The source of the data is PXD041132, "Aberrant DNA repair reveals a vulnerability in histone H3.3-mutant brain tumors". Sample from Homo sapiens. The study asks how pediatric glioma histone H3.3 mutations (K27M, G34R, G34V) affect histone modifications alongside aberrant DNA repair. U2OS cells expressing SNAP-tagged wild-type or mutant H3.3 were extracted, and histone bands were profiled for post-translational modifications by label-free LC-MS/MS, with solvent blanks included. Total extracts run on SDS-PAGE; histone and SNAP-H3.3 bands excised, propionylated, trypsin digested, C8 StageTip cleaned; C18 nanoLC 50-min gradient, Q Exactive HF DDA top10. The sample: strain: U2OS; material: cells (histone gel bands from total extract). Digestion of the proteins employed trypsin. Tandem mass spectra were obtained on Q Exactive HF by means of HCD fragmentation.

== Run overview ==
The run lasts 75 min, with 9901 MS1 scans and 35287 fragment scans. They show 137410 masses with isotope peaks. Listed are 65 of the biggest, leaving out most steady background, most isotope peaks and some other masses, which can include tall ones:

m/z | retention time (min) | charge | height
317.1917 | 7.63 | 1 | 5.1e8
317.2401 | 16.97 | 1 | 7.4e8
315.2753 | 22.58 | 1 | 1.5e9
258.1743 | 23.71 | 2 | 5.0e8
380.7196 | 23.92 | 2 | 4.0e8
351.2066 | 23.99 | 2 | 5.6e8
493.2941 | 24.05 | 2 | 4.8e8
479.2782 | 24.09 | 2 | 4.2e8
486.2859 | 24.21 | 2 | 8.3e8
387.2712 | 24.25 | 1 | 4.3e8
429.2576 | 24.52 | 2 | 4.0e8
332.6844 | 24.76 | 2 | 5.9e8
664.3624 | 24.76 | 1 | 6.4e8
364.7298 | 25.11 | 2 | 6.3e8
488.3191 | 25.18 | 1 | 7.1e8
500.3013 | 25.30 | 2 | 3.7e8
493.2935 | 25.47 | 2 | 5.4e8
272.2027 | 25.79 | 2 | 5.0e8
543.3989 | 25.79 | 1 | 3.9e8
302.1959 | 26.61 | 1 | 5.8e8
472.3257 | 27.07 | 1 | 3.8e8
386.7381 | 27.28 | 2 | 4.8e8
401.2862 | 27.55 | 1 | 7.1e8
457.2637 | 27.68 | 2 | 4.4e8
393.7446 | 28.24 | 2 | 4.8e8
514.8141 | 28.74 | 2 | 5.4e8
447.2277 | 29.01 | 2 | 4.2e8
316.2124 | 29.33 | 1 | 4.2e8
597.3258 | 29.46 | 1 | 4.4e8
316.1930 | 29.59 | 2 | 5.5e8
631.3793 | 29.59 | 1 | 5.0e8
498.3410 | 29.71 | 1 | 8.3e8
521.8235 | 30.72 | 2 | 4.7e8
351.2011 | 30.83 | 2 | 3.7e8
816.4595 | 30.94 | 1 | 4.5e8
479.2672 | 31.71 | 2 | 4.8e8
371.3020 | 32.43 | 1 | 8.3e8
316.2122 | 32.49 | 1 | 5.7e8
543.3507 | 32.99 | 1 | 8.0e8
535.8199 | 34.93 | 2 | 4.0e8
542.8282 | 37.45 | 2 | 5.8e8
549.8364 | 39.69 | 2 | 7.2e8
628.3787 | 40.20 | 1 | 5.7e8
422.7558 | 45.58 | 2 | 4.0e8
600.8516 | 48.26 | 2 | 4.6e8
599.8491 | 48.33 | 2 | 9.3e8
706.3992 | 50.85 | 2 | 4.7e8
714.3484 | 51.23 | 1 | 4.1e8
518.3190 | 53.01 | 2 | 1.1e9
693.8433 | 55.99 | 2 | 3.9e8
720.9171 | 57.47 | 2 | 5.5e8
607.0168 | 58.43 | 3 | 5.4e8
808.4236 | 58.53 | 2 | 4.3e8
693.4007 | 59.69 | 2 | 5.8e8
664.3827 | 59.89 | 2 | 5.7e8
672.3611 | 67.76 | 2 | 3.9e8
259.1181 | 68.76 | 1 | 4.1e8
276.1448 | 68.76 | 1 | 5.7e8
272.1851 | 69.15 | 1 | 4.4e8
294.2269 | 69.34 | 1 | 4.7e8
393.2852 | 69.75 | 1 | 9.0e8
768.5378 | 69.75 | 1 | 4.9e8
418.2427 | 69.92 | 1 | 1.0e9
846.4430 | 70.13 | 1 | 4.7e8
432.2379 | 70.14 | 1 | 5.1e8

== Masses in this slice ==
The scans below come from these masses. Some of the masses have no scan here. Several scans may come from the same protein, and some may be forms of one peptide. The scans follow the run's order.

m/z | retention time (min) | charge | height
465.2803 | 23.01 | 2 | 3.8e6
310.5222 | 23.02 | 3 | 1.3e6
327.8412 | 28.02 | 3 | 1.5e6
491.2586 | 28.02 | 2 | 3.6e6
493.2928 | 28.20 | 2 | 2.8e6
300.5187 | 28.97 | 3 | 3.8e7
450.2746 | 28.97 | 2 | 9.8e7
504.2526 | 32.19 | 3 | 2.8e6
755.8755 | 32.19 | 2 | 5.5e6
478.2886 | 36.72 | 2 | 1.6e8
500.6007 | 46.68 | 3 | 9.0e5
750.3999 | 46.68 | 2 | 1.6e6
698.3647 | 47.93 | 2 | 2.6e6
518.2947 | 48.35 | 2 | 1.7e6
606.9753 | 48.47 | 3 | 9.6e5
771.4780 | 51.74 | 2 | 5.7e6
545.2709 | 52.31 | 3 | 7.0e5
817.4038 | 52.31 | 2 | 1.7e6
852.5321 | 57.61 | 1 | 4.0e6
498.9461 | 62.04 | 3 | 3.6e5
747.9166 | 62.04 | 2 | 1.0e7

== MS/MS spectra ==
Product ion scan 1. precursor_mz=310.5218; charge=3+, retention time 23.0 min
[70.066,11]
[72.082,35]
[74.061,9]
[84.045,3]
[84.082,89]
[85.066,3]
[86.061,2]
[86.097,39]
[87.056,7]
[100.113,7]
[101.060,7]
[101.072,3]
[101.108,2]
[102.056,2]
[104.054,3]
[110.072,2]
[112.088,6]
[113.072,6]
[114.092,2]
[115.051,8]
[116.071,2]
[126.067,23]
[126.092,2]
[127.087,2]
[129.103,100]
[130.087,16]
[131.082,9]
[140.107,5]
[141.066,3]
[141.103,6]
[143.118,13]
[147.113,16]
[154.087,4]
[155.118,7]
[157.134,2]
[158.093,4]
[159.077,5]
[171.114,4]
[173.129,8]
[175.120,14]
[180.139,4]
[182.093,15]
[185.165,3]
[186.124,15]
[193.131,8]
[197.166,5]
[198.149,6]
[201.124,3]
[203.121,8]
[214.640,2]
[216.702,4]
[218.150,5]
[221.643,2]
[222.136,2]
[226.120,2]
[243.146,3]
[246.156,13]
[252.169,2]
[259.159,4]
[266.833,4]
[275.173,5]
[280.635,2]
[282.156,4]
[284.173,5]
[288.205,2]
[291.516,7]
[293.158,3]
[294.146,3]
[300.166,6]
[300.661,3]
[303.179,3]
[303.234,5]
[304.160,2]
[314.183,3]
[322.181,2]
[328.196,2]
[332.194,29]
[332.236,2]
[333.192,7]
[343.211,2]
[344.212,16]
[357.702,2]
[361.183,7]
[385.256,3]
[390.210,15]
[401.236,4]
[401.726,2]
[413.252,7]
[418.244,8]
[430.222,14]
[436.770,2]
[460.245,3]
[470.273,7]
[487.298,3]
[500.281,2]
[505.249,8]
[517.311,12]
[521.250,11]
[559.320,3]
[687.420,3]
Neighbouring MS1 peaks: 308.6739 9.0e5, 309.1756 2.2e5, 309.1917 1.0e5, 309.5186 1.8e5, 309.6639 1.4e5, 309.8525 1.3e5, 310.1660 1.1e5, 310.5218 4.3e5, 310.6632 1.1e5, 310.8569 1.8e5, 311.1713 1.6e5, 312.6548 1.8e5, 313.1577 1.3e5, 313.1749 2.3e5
What it could be:
* GGKGLGKGGAK [99%]
Source protein: Histone H4 (H4C1, P62805)
Fragment annotation: y1 = 147.113; y1(2+) = 74.061; y2 = 218.150; y3 = 275.173; y4 = 332.194; y6 = 517.311; y6(2+) = 259.159; y8 = 687.420; y8(2+) = 344.212; y10(2+) = 436.770; y10(3+) = 291.516; b2 = 115.051; b3 = 243.146; b4 = 300.166; b5 = 413.252; b6 = 470.273; b8(2+) = 328.196; y1-H2O = 129.103; y1-NH3 = 130.087; y2-NH3 = 201.124; y4-H2O = 314.183; y5-NH3(2+) = 222.136; y6-NH3 = 500.281; b3-NH3 = 226.120; b3-H2O(2+) = 113.072; b4-H2O = 282.156; a2 = 87.056; a5 = 385.256; imm(K-NH3) = 84.082; imm(L/I) = 86.097; imm(K) = 101.108

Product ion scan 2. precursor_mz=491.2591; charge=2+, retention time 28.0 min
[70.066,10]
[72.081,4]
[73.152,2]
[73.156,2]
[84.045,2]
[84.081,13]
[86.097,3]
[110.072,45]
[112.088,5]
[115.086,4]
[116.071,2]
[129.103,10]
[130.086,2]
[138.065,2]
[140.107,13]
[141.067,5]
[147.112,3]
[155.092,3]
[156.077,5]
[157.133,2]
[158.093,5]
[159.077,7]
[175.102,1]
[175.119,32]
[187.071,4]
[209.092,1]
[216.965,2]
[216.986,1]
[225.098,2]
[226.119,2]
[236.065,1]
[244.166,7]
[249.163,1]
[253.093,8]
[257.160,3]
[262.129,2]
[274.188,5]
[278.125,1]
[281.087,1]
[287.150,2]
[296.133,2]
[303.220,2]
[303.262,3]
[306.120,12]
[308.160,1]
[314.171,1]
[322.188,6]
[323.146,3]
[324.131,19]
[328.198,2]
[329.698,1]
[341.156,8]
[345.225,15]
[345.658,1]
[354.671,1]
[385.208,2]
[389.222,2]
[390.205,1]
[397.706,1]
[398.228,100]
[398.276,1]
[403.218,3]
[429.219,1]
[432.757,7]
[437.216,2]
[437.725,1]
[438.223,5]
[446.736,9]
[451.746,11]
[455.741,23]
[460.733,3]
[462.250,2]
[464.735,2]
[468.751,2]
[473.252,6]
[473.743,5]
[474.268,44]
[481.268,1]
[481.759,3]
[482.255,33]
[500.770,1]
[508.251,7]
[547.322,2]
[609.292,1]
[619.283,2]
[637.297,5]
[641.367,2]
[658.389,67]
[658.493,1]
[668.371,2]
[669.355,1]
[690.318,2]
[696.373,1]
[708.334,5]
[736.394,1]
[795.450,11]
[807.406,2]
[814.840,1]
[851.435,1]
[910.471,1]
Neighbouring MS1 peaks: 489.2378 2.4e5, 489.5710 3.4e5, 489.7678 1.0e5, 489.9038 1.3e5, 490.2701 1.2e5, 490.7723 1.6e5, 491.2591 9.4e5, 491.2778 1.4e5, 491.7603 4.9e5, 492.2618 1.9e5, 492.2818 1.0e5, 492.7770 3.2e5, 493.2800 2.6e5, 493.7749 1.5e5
What it could be:
* ADHK(prop)EAVR [90%]
Source protein: Nucleoporin Nup43 (NUP43, Q8NFH3)
Fragment annotation: y1 = 175.119; y2 = 274.188; y3 = 345.225; y4 = 474.268; y5 = 658.389; y5(2+) = 329.698; y6 = 795.450; y6(2+) = 398.228; y7 = 910.471; y7(2+) = 455.741; b2 = 187.071; b3 = 324.131; b4 = 508.251; b5 = 637.297; b6 = 708.334; b6(2+) = 354.671; b7 = 807.406; y1-NH3 = 158.093; y2-NH3 = 257.160; y3-NH3 = 328.198; y5-NH3 = 641.367; y6-H2O(2+) = 389.222; y7-H2O(2+) = 446.736; b3-H2O = 306.120; b5-H2O = 619.283; b6-H2O = 690.318; a2 = 159.077; a3 = 296.133; precursor-H2O(2+) = 482.255; int DH-CO = 225.098; int DH = 253.093; int K(prop)E = 314.171; int HK(prop) = 322.188; int K(prop)EA = 385.208; int DHK(prop) = 437.216; imm(V) = 72.081; imm(E-H2O) = 84.045; imm(H) = 110.072; imm(R-NH3) = 112.088

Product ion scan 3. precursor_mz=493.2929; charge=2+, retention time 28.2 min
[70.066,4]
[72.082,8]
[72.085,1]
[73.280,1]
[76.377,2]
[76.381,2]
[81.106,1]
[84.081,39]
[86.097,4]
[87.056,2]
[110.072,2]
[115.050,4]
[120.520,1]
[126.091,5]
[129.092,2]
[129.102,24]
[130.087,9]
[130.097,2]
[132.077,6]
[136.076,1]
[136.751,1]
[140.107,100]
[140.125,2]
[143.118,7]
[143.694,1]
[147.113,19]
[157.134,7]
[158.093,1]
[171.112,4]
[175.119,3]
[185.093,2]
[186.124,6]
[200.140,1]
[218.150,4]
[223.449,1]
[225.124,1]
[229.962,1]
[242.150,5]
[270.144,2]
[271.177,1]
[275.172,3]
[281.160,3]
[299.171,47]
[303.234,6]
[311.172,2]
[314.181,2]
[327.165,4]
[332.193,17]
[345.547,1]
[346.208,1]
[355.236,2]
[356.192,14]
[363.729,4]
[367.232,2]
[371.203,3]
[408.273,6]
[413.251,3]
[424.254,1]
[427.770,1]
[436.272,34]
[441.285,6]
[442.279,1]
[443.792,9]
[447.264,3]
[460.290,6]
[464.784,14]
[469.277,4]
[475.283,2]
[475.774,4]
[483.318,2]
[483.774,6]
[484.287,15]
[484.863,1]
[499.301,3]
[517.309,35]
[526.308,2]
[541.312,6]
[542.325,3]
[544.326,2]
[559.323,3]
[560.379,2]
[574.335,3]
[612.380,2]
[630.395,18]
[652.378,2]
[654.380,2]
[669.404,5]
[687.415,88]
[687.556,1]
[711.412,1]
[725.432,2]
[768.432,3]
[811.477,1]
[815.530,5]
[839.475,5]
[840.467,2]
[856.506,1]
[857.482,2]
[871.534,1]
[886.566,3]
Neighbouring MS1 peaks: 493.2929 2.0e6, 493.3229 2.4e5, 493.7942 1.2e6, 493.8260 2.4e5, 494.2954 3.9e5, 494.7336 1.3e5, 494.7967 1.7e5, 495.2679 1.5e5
Against scan 1, the neutral mass is about 56.03 Da heavier. Shared peaks include that scan's b2, y1, y2, y3, y4, y6 and y8. Moved by the same mass, divided by the ion's charge: that scan's b3 to 299.171, b4 to 356.192, b5 to 469.277, y10(2+) to 464.784.
What it could be:
* GGK(prop)GLGKGGAK [90%]
Source protein: Histone H4 (H4C1, P62805)
Fragment annotation: y1 = 147.113; y2 = 218.150; y3 = 275.172; y4 = 332.193; y5 = 460.290; y6 = 517.309; y7 = 630.395; y8 = 687.415; y9 = 871.534; y9(2+) = 436.272; y10(2+) = 464.784; b2 = 115.050; b3 = 299.171; b4 = 356.192; b5 = 469.277; b8 = 711.412; b9 = 768.432; b10 = 839.475; y1-H2O = 129.102; y1-NH3 = 130.087; y2-H2O = 200.140; y4-H2O = 314.181; b3-H2O = 281.160; a2 = 87.056; a3 = 271.177; a5 = 441.285; a10 = 811.477; precursor-H2O(2+) = 484.287; int GL-CO = 143.118; int GL = 171.112; int GK = 186.124; int GK(prop) = 242.150; int K(prop)GL = 355.236; imm(K-NH3) = 84.081; imm(L/I) = 86.097

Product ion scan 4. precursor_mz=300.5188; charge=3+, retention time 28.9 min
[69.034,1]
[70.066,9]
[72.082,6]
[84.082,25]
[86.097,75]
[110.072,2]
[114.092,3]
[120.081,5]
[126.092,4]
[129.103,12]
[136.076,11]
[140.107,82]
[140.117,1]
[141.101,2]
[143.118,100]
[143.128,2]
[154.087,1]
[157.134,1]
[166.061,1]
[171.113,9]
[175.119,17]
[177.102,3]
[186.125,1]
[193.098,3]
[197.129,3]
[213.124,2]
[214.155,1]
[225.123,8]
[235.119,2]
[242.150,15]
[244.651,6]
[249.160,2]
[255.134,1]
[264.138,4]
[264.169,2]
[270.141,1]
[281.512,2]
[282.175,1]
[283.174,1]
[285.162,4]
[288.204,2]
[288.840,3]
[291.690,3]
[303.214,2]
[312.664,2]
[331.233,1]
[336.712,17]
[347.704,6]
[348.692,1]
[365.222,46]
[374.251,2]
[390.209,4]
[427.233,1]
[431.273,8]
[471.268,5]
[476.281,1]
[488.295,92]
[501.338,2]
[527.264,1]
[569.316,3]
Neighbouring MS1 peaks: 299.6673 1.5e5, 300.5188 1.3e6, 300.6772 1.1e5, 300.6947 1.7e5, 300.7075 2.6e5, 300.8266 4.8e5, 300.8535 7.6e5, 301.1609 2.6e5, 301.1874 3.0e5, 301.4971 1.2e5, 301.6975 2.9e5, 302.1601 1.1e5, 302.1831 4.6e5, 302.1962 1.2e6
What it could be:
* GLGK(prop)GGAKR [90%]
Source protein: Histone H4 (H4C1, P62805)
Fragment annotation: y1 = 175.119; y2 = 303.214; y3 = 374.251; y4 = 431.273; y5 = 488.295; y5(2+) = 244.651; y6(2+) = 336.712; y7(2+) = 365.222; y8(3+) = 281.512; b2 = 171.113; y5-NH3 = 471.268; a2 = 143.118; int GK(prop)-CO = 214.155; int GK(prop) = 242.150; imm(K-NH3) = 84.082; imm(L/I) = 86.097

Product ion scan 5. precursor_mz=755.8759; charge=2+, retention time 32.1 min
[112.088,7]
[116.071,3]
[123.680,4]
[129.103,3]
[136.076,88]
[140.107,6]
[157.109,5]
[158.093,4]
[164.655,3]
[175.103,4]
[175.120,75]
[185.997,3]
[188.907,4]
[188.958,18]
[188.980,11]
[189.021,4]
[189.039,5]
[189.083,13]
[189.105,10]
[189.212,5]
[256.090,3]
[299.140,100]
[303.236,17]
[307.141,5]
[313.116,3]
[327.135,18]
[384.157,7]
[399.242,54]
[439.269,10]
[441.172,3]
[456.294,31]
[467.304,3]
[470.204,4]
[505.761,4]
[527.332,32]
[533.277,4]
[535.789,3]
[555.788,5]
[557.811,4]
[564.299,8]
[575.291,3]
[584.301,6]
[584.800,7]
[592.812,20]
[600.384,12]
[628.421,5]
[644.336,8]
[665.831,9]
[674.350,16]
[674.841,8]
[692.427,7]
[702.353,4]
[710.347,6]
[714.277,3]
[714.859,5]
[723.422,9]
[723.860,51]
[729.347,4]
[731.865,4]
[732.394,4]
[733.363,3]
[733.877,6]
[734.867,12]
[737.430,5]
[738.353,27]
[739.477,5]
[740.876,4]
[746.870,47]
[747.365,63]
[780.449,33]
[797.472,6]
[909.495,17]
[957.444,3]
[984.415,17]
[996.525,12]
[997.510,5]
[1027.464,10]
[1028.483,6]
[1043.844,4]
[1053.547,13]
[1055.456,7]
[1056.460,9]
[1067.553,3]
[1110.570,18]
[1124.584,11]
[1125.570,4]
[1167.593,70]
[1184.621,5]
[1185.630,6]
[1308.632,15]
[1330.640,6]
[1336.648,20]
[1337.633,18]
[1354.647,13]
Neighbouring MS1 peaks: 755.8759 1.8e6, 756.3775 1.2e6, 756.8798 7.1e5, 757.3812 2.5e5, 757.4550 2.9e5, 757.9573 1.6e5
What it could be:
* YYGGGSEGGRAPK(prop)R [90%]
Source protein: Heterogeneous nuclear ribonucleoprotein L (HNRNPL, P14866)
Fragment annotation: y1 = 175.120; y3 = 456.294; y4 = 527.332; y7 = 797.472; y7(2+) = 399.242; y10(2+) = 535.789; y11(2+) = 564.299; y12 = 1184.621; y12(2+) = 592.812; y13(2+) = 674.350; b2 = 327.135; b3 = 384.157; b4 = 441.172; b7 = 714.277; b10 = 984.415; b11 = 1055.456; b13 = 1336.648; y1-H2O = 157.109; y1-NH3 = 158.093; y3-NH3 = 439.269; y6-NH3 = 723.422; y7-NH3 = 780.449; y8-NH3 = 909.495; y9-NH3 = 996.525; y10-NH3 = 1053.547; y11-NH3 = 1110.570; y11-NH3(2+) = 555.788; y12-NH3 = 1167.593; y12-NH3(2+) = 584.301; y13-NH3 = 1330.640; y13-NH3(2+) = 665.831; a2 = 299.140; a11 = 1027.464; a13 = 1308.632; precursor-H2O(2+) = 746.870; precursor-NH3(2+) = 747.365; imm(R-NH3) = 112.088; imm(Y) = 136.076; y12-NH3(2+) isotope = 584.800; b11 isotope = 1056.460; y12 isotope = 1185.630

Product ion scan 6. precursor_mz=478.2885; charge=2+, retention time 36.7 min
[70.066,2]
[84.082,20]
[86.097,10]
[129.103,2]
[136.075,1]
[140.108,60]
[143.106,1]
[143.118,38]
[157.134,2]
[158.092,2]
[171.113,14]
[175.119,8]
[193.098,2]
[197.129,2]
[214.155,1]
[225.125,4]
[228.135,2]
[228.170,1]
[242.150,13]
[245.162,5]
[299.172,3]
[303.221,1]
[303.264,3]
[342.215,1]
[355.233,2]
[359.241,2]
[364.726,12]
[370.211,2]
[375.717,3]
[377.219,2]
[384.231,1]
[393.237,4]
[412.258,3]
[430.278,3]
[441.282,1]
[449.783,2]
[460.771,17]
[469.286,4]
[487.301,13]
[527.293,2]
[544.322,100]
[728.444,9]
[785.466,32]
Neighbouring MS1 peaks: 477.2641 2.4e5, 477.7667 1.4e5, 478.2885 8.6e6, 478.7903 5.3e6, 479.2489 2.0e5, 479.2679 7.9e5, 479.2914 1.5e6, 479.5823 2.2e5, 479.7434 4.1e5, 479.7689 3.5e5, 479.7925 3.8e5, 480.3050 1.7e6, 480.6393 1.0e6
Compared with scan 4, this peptide measures about 56.03 Da heavier. Recurring here: scan 4's b2 and y1. Moved by the same mass, divided by the ion's charge: scan 4's y2 to 359.241, y3 to 430.278, y4 to 487.301, y5 to 544.322, y6(2+) to 364.726.
What it could be:
* GLGK(prop)GGAK(prop)R [90%]
Source protein: Histone H4 (H4C1, P62805)
Fragment annotation: y1 = 175.119; y2 = 359.241; y3 = 430.278; y4 = 487.301; y5 = 544.322; y6 = 728.444; y6(2+) = 364.726; y7 = 785.466; y7(2+) = 393.237; y8(2+) = 449.783; b2 = 171.113; b3 = 228.135; b4 = 412.258; b7(2+) = 299.172; y1-NH3 = 158.092; y2-NH3 = 342.215; y5-NH3 = 527.293; a2 = 143.118; precursor-H2O(2+) = 469.286; int GK(prop)-CO = 214.155; int GK(prop) = 242.150; int LGK(prop) = 355.233; int K(prop)GGA = 370.211; imm(L/I) = 86.097

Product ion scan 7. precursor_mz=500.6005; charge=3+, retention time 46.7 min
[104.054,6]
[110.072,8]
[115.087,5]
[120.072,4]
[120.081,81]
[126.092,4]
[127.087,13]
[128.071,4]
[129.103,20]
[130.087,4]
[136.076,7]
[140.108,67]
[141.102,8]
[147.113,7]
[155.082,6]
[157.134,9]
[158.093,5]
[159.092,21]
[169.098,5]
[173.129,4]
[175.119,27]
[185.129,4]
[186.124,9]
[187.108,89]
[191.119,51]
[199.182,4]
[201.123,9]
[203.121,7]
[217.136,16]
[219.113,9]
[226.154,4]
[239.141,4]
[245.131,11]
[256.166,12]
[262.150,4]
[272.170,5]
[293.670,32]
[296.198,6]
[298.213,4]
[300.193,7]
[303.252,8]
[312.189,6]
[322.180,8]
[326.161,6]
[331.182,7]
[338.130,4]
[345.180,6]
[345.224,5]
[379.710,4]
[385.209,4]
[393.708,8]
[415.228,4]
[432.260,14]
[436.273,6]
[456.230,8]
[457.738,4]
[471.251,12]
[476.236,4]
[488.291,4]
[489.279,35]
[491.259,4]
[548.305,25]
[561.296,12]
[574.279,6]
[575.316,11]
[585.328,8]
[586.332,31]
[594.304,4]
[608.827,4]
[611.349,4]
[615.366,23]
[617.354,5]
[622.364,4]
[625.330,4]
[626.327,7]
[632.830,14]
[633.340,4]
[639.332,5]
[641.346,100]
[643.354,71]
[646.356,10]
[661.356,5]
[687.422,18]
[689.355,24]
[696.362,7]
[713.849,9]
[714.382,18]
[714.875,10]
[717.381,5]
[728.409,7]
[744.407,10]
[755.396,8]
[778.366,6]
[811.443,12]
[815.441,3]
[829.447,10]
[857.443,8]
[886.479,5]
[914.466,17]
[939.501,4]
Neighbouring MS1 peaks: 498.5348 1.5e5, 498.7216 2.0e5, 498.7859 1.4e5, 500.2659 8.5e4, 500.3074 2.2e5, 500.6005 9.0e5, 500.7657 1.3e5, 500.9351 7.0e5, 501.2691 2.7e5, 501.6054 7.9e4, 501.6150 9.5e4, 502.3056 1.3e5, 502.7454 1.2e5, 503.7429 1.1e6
What it could be:
* AFWRQPAGPGSGIR [99%]
Source protein: Inactive C-alpha-formylglycine-generating enzyme 2 (SUMF2, Q8NBJ7)
Fragment annotation: y1 = 175.119; y3 = 345.224; y4 = 432.260; y5 = 489.279; y6 = 586.332; y6(2+) = 293.670; y7 = 643.354; y7(2+) = 322.180; y9 = 811.443; y10 = 939.501; y11(2+) = 548.305; y12(2+) = 641.346; y13(2+) = 714.875; b2 = 219.113; b4 = 561.296; b5 = 689.355; b5(2+) = 345.180; b6(2+) = 393.708; b7 = 857.443; b8 = 914.466; b8(2+) = 457.738; y1-NH3 = 158.093; y4-NH3 = 415.228; y7-NH3 = 626.327; y12-NH3(2+) = 632.830; a2 = 191.119; a5 = 661.356; a7 = 829.447; int GP-CO = 127.087; int PA-CO = 141.102; int GP = 155.082; int PA = 169.098; int WRQ = 471.251; imm(F) = 120.081; imm(W) = 159.092

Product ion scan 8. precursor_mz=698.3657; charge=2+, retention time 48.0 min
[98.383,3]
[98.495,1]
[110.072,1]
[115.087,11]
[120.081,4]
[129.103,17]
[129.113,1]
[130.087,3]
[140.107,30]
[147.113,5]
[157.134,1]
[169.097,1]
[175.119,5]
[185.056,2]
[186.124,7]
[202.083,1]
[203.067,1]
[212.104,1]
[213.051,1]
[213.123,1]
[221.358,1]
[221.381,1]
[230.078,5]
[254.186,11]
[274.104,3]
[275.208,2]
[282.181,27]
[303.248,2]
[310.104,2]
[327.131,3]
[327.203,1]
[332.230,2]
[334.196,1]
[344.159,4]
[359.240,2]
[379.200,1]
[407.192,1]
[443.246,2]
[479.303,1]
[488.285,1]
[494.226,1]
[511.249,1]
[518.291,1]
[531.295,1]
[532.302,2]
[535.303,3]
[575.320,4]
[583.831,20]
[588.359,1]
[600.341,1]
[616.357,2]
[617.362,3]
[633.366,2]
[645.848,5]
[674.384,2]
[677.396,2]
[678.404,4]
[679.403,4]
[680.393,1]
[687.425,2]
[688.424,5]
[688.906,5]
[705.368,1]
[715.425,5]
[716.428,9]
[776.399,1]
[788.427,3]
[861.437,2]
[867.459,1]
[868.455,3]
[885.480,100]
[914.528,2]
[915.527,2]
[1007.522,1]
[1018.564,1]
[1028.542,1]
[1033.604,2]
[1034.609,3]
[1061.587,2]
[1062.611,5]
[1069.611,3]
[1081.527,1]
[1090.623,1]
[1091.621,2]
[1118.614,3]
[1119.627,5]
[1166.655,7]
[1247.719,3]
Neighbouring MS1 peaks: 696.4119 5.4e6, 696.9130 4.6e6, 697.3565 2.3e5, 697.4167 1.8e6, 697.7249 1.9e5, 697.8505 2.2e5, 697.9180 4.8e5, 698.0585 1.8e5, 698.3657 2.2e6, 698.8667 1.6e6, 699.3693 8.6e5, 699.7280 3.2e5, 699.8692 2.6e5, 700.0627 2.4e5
What it could be:
* DNPK(prop)PNVSEALR [90%]
Source protein: Alpha-ketoglutarate dehydrogenase component 4 (KGD4, P82909)
Fragment annotation: y1 = 175.119; y3 = 359.240; y4 = 488.285; y5 = 575.320; y6 = 674.384; y7 = 788.427; y8 = 885.480; y8(2+) = 443.246; y9 = 1069.611; y9(2+) = 535.303; y10 = 1166.655; y10(2+) = 583.831; b2 = 230.078; b3 = 327.131; b4 = 511.249; y8-H2O = 867.459; y8-NH3 = 868.455; b2-NH3 = 213.051; b3-NH3 = 310.104; b4-NH3 = 494.226; a2 = 202.083; int NP = 212.104; int PK(prop)-CO = 254.186; int PK(prop) = 282.181; imm(R) = 129.113

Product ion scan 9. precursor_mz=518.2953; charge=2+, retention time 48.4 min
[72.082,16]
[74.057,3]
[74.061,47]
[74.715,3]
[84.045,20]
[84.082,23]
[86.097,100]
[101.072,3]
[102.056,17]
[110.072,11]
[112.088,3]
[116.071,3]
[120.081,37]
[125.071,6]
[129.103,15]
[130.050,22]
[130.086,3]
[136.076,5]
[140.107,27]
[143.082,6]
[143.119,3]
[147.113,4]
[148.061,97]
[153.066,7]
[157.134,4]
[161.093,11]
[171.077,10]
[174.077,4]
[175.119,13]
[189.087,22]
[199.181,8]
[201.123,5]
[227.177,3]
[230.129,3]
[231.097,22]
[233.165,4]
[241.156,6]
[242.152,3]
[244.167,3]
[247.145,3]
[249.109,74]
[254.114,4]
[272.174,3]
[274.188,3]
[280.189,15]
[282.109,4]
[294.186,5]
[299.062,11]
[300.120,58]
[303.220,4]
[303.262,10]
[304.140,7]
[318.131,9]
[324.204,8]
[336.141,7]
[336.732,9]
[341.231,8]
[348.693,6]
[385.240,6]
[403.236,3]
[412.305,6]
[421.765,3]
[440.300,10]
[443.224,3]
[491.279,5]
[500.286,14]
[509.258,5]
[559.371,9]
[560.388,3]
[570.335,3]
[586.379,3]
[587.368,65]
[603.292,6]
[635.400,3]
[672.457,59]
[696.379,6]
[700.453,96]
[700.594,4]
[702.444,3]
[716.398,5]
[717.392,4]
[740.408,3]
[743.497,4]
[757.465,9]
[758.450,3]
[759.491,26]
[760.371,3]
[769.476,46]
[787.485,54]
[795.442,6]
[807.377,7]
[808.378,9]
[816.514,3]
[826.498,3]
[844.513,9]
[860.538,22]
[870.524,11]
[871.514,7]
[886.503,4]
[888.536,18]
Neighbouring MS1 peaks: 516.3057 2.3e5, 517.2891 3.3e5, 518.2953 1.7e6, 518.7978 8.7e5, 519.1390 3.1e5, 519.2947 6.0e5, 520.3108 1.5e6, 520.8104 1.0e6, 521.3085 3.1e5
What it could be:
* K(prop)RVFLSTE [90%]
Source protein: U3 small nucleolar ribonucleoprotein protein IMP4 (IMP4, Q96G21)
Fragment annotation: y1 = 148.061; y2 = 249.109; y3 = 336.141; b2 = 341.231; b3 = 440.300; b4 = 587.368; b4(2+) = 294.186; b5 = 700.453; b6 = 787.485; b7 = 888.536; y1-H2O = 130.050; y2-H2O = 231.097; y3-H2O = 318.131; b2-NH3 = 324.204; b6-H2O = 769.476; b6-H2O(2+) = 385.240; b7-H2O = 870.524; b7-NH3 = 871.514; a1 = 157.134; a3 = 412.305; a4 = 559.371; a5 = 672.457; a6 = 759.491; a7 = 860.538; int ST-CO = 161.093; int ST-H2O = 171.077; int ST = 189.087; int LS = 201.123; int VF = 247.145; imm(V) = 72.082; imm(T) = 74.061; imm(E-H2O) = 84.045; imm(L/I) = 86.097; imm(E) = 102.056; imm(R-NH3) = 112.088; imm(F) = 120.081

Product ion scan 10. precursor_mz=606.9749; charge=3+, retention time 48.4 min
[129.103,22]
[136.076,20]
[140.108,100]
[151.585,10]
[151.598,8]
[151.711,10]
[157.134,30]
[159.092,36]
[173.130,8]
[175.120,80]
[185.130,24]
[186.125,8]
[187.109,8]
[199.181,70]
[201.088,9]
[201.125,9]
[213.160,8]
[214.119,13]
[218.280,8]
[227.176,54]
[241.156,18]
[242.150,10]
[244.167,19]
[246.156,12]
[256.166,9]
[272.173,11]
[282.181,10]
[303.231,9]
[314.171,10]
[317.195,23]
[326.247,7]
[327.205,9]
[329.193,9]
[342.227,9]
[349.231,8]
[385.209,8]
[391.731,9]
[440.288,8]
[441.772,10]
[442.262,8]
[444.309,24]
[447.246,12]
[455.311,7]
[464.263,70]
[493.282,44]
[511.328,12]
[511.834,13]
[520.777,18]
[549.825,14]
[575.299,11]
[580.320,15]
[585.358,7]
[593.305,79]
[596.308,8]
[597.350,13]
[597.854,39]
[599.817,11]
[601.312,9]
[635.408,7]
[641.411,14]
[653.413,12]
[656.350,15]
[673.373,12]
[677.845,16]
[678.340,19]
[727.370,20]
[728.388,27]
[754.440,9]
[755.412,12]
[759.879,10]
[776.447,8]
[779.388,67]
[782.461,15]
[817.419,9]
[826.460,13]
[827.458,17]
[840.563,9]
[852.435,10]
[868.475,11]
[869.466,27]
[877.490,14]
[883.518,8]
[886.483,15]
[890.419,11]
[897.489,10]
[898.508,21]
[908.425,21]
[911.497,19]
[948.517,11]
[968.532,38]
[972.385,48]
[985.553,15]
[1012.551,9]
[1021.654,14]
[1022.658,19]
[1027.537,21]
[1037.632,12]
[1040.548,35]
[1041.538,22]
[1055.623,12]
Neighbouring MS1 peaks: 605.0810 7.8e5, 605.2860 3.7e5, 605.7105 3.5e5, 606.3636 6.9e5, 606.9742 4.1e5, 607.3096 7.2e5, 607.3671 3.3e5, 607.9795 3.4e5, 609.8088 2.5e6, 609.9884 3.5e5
What it could be:
* GKRLPTEEEWEFAAR [99%]
Source protein: Inactive C-alpha-formylglycine-generating enzyme 2 (SUMF2, Q8NBJ7)
Fragment annotation: y1 = 175.120; y2 = 246.156; y3 = 317.195; y4 = 464.263; y5 = 593.305; y6 = 779.388; y7 = 908.425; b2 = 186.125; b3 = 342.227; b4 = 455.311; b6 = 653.413; b6(2+) = 327.205; b7 = 782.461; b7(2+) = 391.731; b8 = 911.497; b9 = 1040.548; b9(2+) = 520.777; b11(2+) = 678.340; y5-H2O = 575.299; y7-H2O = 890.419; b6-H2O = 635.408; b8-H2O(2+) = 447.246; a9 = 1012.551; imm(W) = 159.092
Likely also present: LIVNVNDLRR, charge 2, m/z 606.36; its peaks: b2 = 227.176; b3 = 326.247; b4 = 440.288; y3 = 444.309; y5 = 673.373; y8 = 985.553

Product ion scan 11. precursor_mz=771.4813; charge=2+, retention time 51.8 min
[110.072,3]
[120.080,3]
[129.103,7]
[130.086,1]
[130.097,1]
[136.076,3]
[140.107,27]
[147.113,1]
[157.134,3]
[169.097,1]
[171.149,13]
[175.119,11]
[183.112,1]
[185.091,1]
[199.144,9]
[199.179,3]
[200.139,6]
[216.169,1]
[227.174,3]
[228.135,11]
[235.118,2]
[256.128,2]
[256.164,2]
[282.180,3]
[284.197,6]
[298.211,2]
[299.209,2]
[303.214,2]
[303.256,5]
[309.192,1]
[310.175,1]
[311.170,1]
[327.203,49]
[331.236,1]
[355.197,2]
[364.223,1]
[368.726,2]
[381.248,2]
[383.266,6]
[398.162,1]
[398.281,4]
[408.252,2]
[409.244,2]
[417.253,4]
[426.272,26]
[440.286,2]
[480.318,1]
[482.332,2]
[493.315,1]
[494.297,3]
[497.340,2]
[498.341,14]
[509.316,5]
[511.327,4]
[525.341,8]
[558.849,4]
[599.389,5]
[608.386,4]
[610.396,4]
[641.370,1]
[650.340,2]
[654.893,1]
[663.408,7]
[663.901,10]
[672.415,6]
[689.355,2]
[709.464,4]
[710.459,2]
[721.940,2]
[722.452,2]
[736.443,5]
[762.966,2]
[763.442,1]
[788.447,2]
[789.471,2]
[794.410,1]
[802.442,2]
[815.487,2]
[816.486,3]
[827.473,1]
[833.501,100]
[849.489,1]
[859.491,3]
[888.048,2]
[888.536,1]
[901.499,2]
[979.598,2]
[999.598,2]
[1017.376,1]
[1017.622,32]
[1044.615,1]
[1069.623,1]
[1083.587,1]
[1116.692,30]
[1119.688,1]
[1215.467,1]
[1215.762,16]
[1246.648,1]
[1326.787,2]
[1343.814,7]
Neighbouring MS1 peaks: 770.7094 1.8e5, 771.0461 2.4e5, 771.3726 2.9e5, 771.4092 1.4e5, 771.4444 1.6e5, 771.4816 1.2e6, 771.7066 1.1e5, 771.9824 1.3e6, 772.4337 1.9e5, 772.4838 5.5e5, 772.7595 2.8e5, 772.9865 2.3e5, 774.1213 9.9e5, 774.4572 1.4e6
What it could be:
* VVQVVK(prop)PHTPLIR [90%]
Source protein: Alpha-ketoglutarate dehydrogenase component 4 (KGD4, P82909)
Fragment annotation: y1 = 175.119; y4 = 498.341; y5 = 599.389; y6 = 736.443; y6(2+) = 368.726; y7 = 833.501; y7(2+) = 417.253; y8 = 1017.622; y8(2+) = 509.316; y9 = 1116.692; y9(2+) = 558.849; y10 = 1215.762; y10(2+) = 608.386; y11 = 1343.814; y11(2+) = 672.415; y12(2+) = 721.940; b2 = 199.144; b3 = 327.203; b4 = 426.272; b5 = 525.341; b6 = 709.464; b9 = 1044.615; y7-H2O = 815.487; y7-H2O(2+) = 408.252; y11-NH3 = 1326.787; y11-H2O(2+) = 663.408; y11-NH3(2+) = 663.901; b3-H2O = 309.192; b3-NH3 = 310.175; b4-NH3 = 409.244; a2 = 171.149; a3 = 299.209; precursor-NH3(2+) = 762.966; int LI-CO = 199.179; int VQ-CO = 200.139; int LI = 227.174; int VQ = 228.135; int PH = 235.118; int K(prop)P = 282.180; int VK(prop) = 284.197; int VK(prop)P = 381.248; int VVK(prop) = 383.266; int VVK(prop)P = 480.318; int QVVK(prop) = 511.327; imm(H) = 110.072

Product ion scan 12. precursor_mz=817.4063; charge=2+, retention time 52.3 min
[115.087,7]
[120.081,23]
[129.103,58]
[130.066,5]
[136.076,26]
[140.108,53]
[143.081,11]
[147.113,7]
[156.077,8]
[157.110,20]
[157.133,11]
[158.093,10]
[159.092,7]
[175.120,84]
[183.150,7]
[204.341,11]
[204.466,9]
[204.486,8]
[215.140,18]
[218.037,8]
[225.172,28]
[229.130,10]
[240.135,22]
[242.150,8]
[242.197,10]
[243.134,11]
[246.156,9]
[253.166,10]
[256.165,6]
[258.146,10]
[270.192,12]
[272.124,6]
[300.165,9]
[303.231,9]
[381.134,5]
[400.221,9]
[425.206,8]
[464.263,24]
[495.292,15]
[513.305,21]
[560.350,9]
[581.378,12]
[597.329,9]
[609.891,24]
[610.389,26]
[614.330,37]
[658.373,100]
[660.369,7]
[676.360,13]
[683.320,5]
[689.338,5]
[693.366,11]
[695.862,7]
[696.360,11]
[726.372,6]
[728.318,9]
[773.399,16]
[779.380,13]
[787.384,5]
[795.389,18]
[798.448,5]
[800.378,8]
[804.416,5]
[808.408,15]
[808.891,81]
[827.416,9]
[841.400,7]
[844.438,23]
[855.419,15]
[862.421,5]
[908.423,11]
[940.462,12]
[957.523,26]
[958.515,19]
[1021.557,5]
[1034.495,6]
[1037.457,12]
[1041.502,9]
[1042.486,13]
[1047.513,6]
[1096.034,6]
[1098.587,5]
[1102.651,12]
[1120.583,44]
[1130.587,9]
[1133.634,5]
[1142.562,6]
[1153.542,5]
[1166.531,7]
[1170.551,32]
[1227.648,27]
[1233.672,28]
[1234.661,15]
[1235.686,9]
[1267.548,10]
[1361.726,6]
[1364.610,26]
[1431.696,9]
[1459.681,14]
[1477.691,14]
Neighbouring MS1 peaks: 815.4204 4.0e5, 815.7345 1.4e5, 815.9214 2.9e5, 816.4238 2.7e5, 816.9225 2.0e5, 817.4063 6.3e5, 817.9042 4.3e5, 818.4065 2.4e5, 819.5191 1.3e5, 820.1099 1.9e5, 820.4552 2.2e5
Compared with scan 10, this peptide measures about 185.10 Da lighter. Shared peaks include that scan's y1, y2, y4, y6 and y7.
What it could be:
* RLPTEEEWEFAAR [99%]
Source protein: Inactive C-alpha-formylglycine-generating enzyme 2 (SUMF2, Q8NBJ7)
Fragment annotation: y1 = 175.120; y2 = 246.156; y4 = 464.263; y6 = 779.380; y7 = 908.423; y8 = 1037.457; y9 = 1166.531; y10 = 1267.548; y11 = 1364.610; y12 = 1477.691; b2 = 270.192; b5 = 597.329; b6 = 726.372; b7 = 855.419; b8 = 1041.502; b9 = 1170.551; b12 = 1459.681; y1-H2O = 157.110; y1-NH3 = 158.093; y2-NH3 = 229.130; y3-NH3 = 300.165; b2-NH3 = 253.166; a2 = 242.197; precursor-H2O(2+) = 808.408; precursor-NH3(2+) = 808.891; imm(F) = 120.081; imm(W) = 159.092

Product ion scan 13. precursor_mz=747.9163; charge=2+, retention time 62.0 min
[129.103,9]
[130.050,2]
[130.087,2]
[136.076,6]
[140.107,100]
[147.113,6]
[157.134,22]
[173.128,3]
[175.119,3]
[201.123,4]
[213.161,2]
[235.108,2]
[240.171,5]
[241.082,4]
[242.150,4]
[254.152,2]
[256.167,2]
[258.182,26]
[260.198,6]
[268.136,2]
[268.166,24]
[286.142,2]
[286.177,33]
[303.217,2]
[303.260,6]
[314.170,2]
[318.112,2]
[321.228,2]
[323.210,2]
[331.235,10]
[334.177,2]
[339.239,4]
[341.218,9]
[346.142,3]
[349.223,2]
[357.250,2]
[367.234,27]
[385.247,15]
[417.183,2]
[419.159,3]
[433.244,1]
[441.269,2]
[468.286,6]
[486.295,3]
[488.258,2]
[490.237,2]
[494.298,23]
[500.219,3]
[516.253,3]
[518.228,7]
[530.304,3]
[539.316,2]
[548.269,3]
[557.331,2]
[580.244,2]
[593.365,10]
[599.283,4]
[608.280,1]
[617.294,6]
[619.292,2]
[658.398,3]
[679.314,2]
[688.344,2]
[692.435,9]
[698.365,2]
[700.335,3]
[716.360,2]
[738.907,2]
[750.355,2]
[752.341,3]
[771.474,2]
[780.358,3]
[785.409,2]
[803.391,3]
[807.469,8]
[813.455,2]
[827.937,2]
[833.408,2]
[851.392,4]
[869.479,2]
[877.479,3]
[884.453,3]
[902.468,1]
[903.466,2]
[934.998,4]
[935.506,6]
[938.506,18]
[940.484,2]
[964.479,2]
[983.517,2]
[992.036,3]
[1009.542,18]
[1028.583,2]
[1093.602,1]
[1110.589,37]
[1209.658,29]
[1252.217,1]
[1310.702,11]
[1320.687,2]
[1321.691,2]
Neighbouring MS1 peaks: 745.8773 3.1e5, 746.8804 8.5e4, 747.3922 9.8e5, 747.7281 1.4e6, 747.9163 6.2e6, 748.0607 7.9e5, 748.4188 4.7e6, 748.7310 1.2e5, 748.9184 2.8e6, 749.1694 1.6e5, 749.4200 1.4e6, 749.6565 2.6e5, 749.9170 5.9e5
What it could be:
* K(prop)TVTAMDVVYALK [90%]
Source protein: Histone H4 (H4C1, P62805)
Fragment annotation: y1 = 147.113; y2 = 260.198; y3 = 331.235; y4 = 494.298; y5 = 593.365; y6 = 692.435; y7 = 807.469; y8 = 938.506; y9 = 1009.542; y10 = 1110.589; y11 = 1209.658; y12 = 1310.702; b2 = 286.177; b3 = 385.247; b4 = 486.295; b5 = 557.331; b7 = 803.391; b8 = 902.468; y1-H2O = 129.103; y1-NH3 = 130.087; b2-H2O = 268.166; b3-H2O = 367.234; b4-H2O = 468.286; b5-H2O = 539.316; b8-H2O = 884.453; b9-H2O = 983.517; a1 = 157.134; a2 = 258.182; a3 = 357.250; precursor-H2O(2+) = 738.907; int TV-CO = 173.128; int TV = 201.123; int YA = 235.108; int DVV = 314.170; int AMD = 318.112; int VYA = 334.177; int MDV = 346.142; int AMDV = 417.183; int TAMD = 419.159; int VVYA = 433.244; imm(Y) = 136.076; b8 isotope = 903.466

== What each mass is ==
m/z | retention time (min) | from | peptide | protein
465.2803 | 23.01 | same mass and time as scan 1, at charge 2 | GGKGLGKGGAK | H4C1
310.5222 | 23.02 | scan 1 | GGKGLGKGGAK | H4C1
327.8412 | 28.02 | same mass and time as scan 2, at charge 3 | ADHK(prop)EAVR | NUP43
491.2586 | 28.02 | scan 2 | ADHK(prop)EAVR | NUP43
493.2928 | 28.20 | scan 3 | GGK(prop)GLGKGGAK | H4C1
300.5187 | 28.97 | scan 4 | GLGK(prop)GGAKR | H4C1
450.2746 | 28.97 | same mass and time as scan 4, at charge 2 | GLGK(prop)GGAKR | H4C1
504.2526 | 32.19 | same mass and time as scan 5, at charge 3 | YYGGGSEGGRAPK(prop)R | HNRNPL
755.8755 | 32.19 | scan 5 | YYGGGSEGGRAPK(prop)R | HNRNPL
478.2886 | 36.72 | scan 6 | GLGK(prop)GGAK(prop)R | H4C1
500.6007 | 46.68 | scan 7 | AFWRQPAGPGSGIR | SUMF2
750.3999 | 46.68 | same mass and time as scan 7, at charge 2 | AFWRQPAGPGSGIR | SUMF2
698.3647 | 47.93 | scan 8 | DNPK(prop)PNVSEALR | KGD4
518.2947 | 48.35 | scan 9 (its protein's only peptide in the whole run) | K(prop)RVFLSTE | IMP4 (rests on one peptide)
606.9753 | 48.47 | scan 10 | GKRLPTEEEWEFAAR | SUMF2
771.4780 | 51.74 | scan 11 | VVQVVK(prop)PHTPLIR | KGD4
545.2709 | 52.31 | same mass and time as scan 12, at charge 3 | RLPTEEEWEFAAR | SUMF2
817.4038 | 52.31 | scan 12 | RLPTEEEWEFAAR | SUMF2
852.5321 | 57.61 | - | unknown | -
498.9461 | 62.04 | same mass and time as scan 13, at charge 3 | K(prop)TVTAMDVVYALK | H4C1
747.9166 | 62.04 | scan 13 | K(prop)TVTAMDVVYALK | H4C1

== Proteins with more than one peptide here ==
- Scans 1, 3, 4, 6 and 13: 3 peptides of Histone H4 (H4C1, P62805). These scans cover residues 7-18 and 80-92 of its 103 residues.
- Scans 7, 10 and 12: 3 peptides of Inactive C-alpha-formylglycine-generating enzyme 2 (SUMF2, Q8NBJ7). These scans cover residues 124-137 and 160-174 of its 301 residues.
- Scans 8 and 11: 2 peptides of Alpha-ketoglutarate dehydrogenase component 4 (KGD4, P82909). These scans cover residues 12-24 and 30-41 of its 103 residues.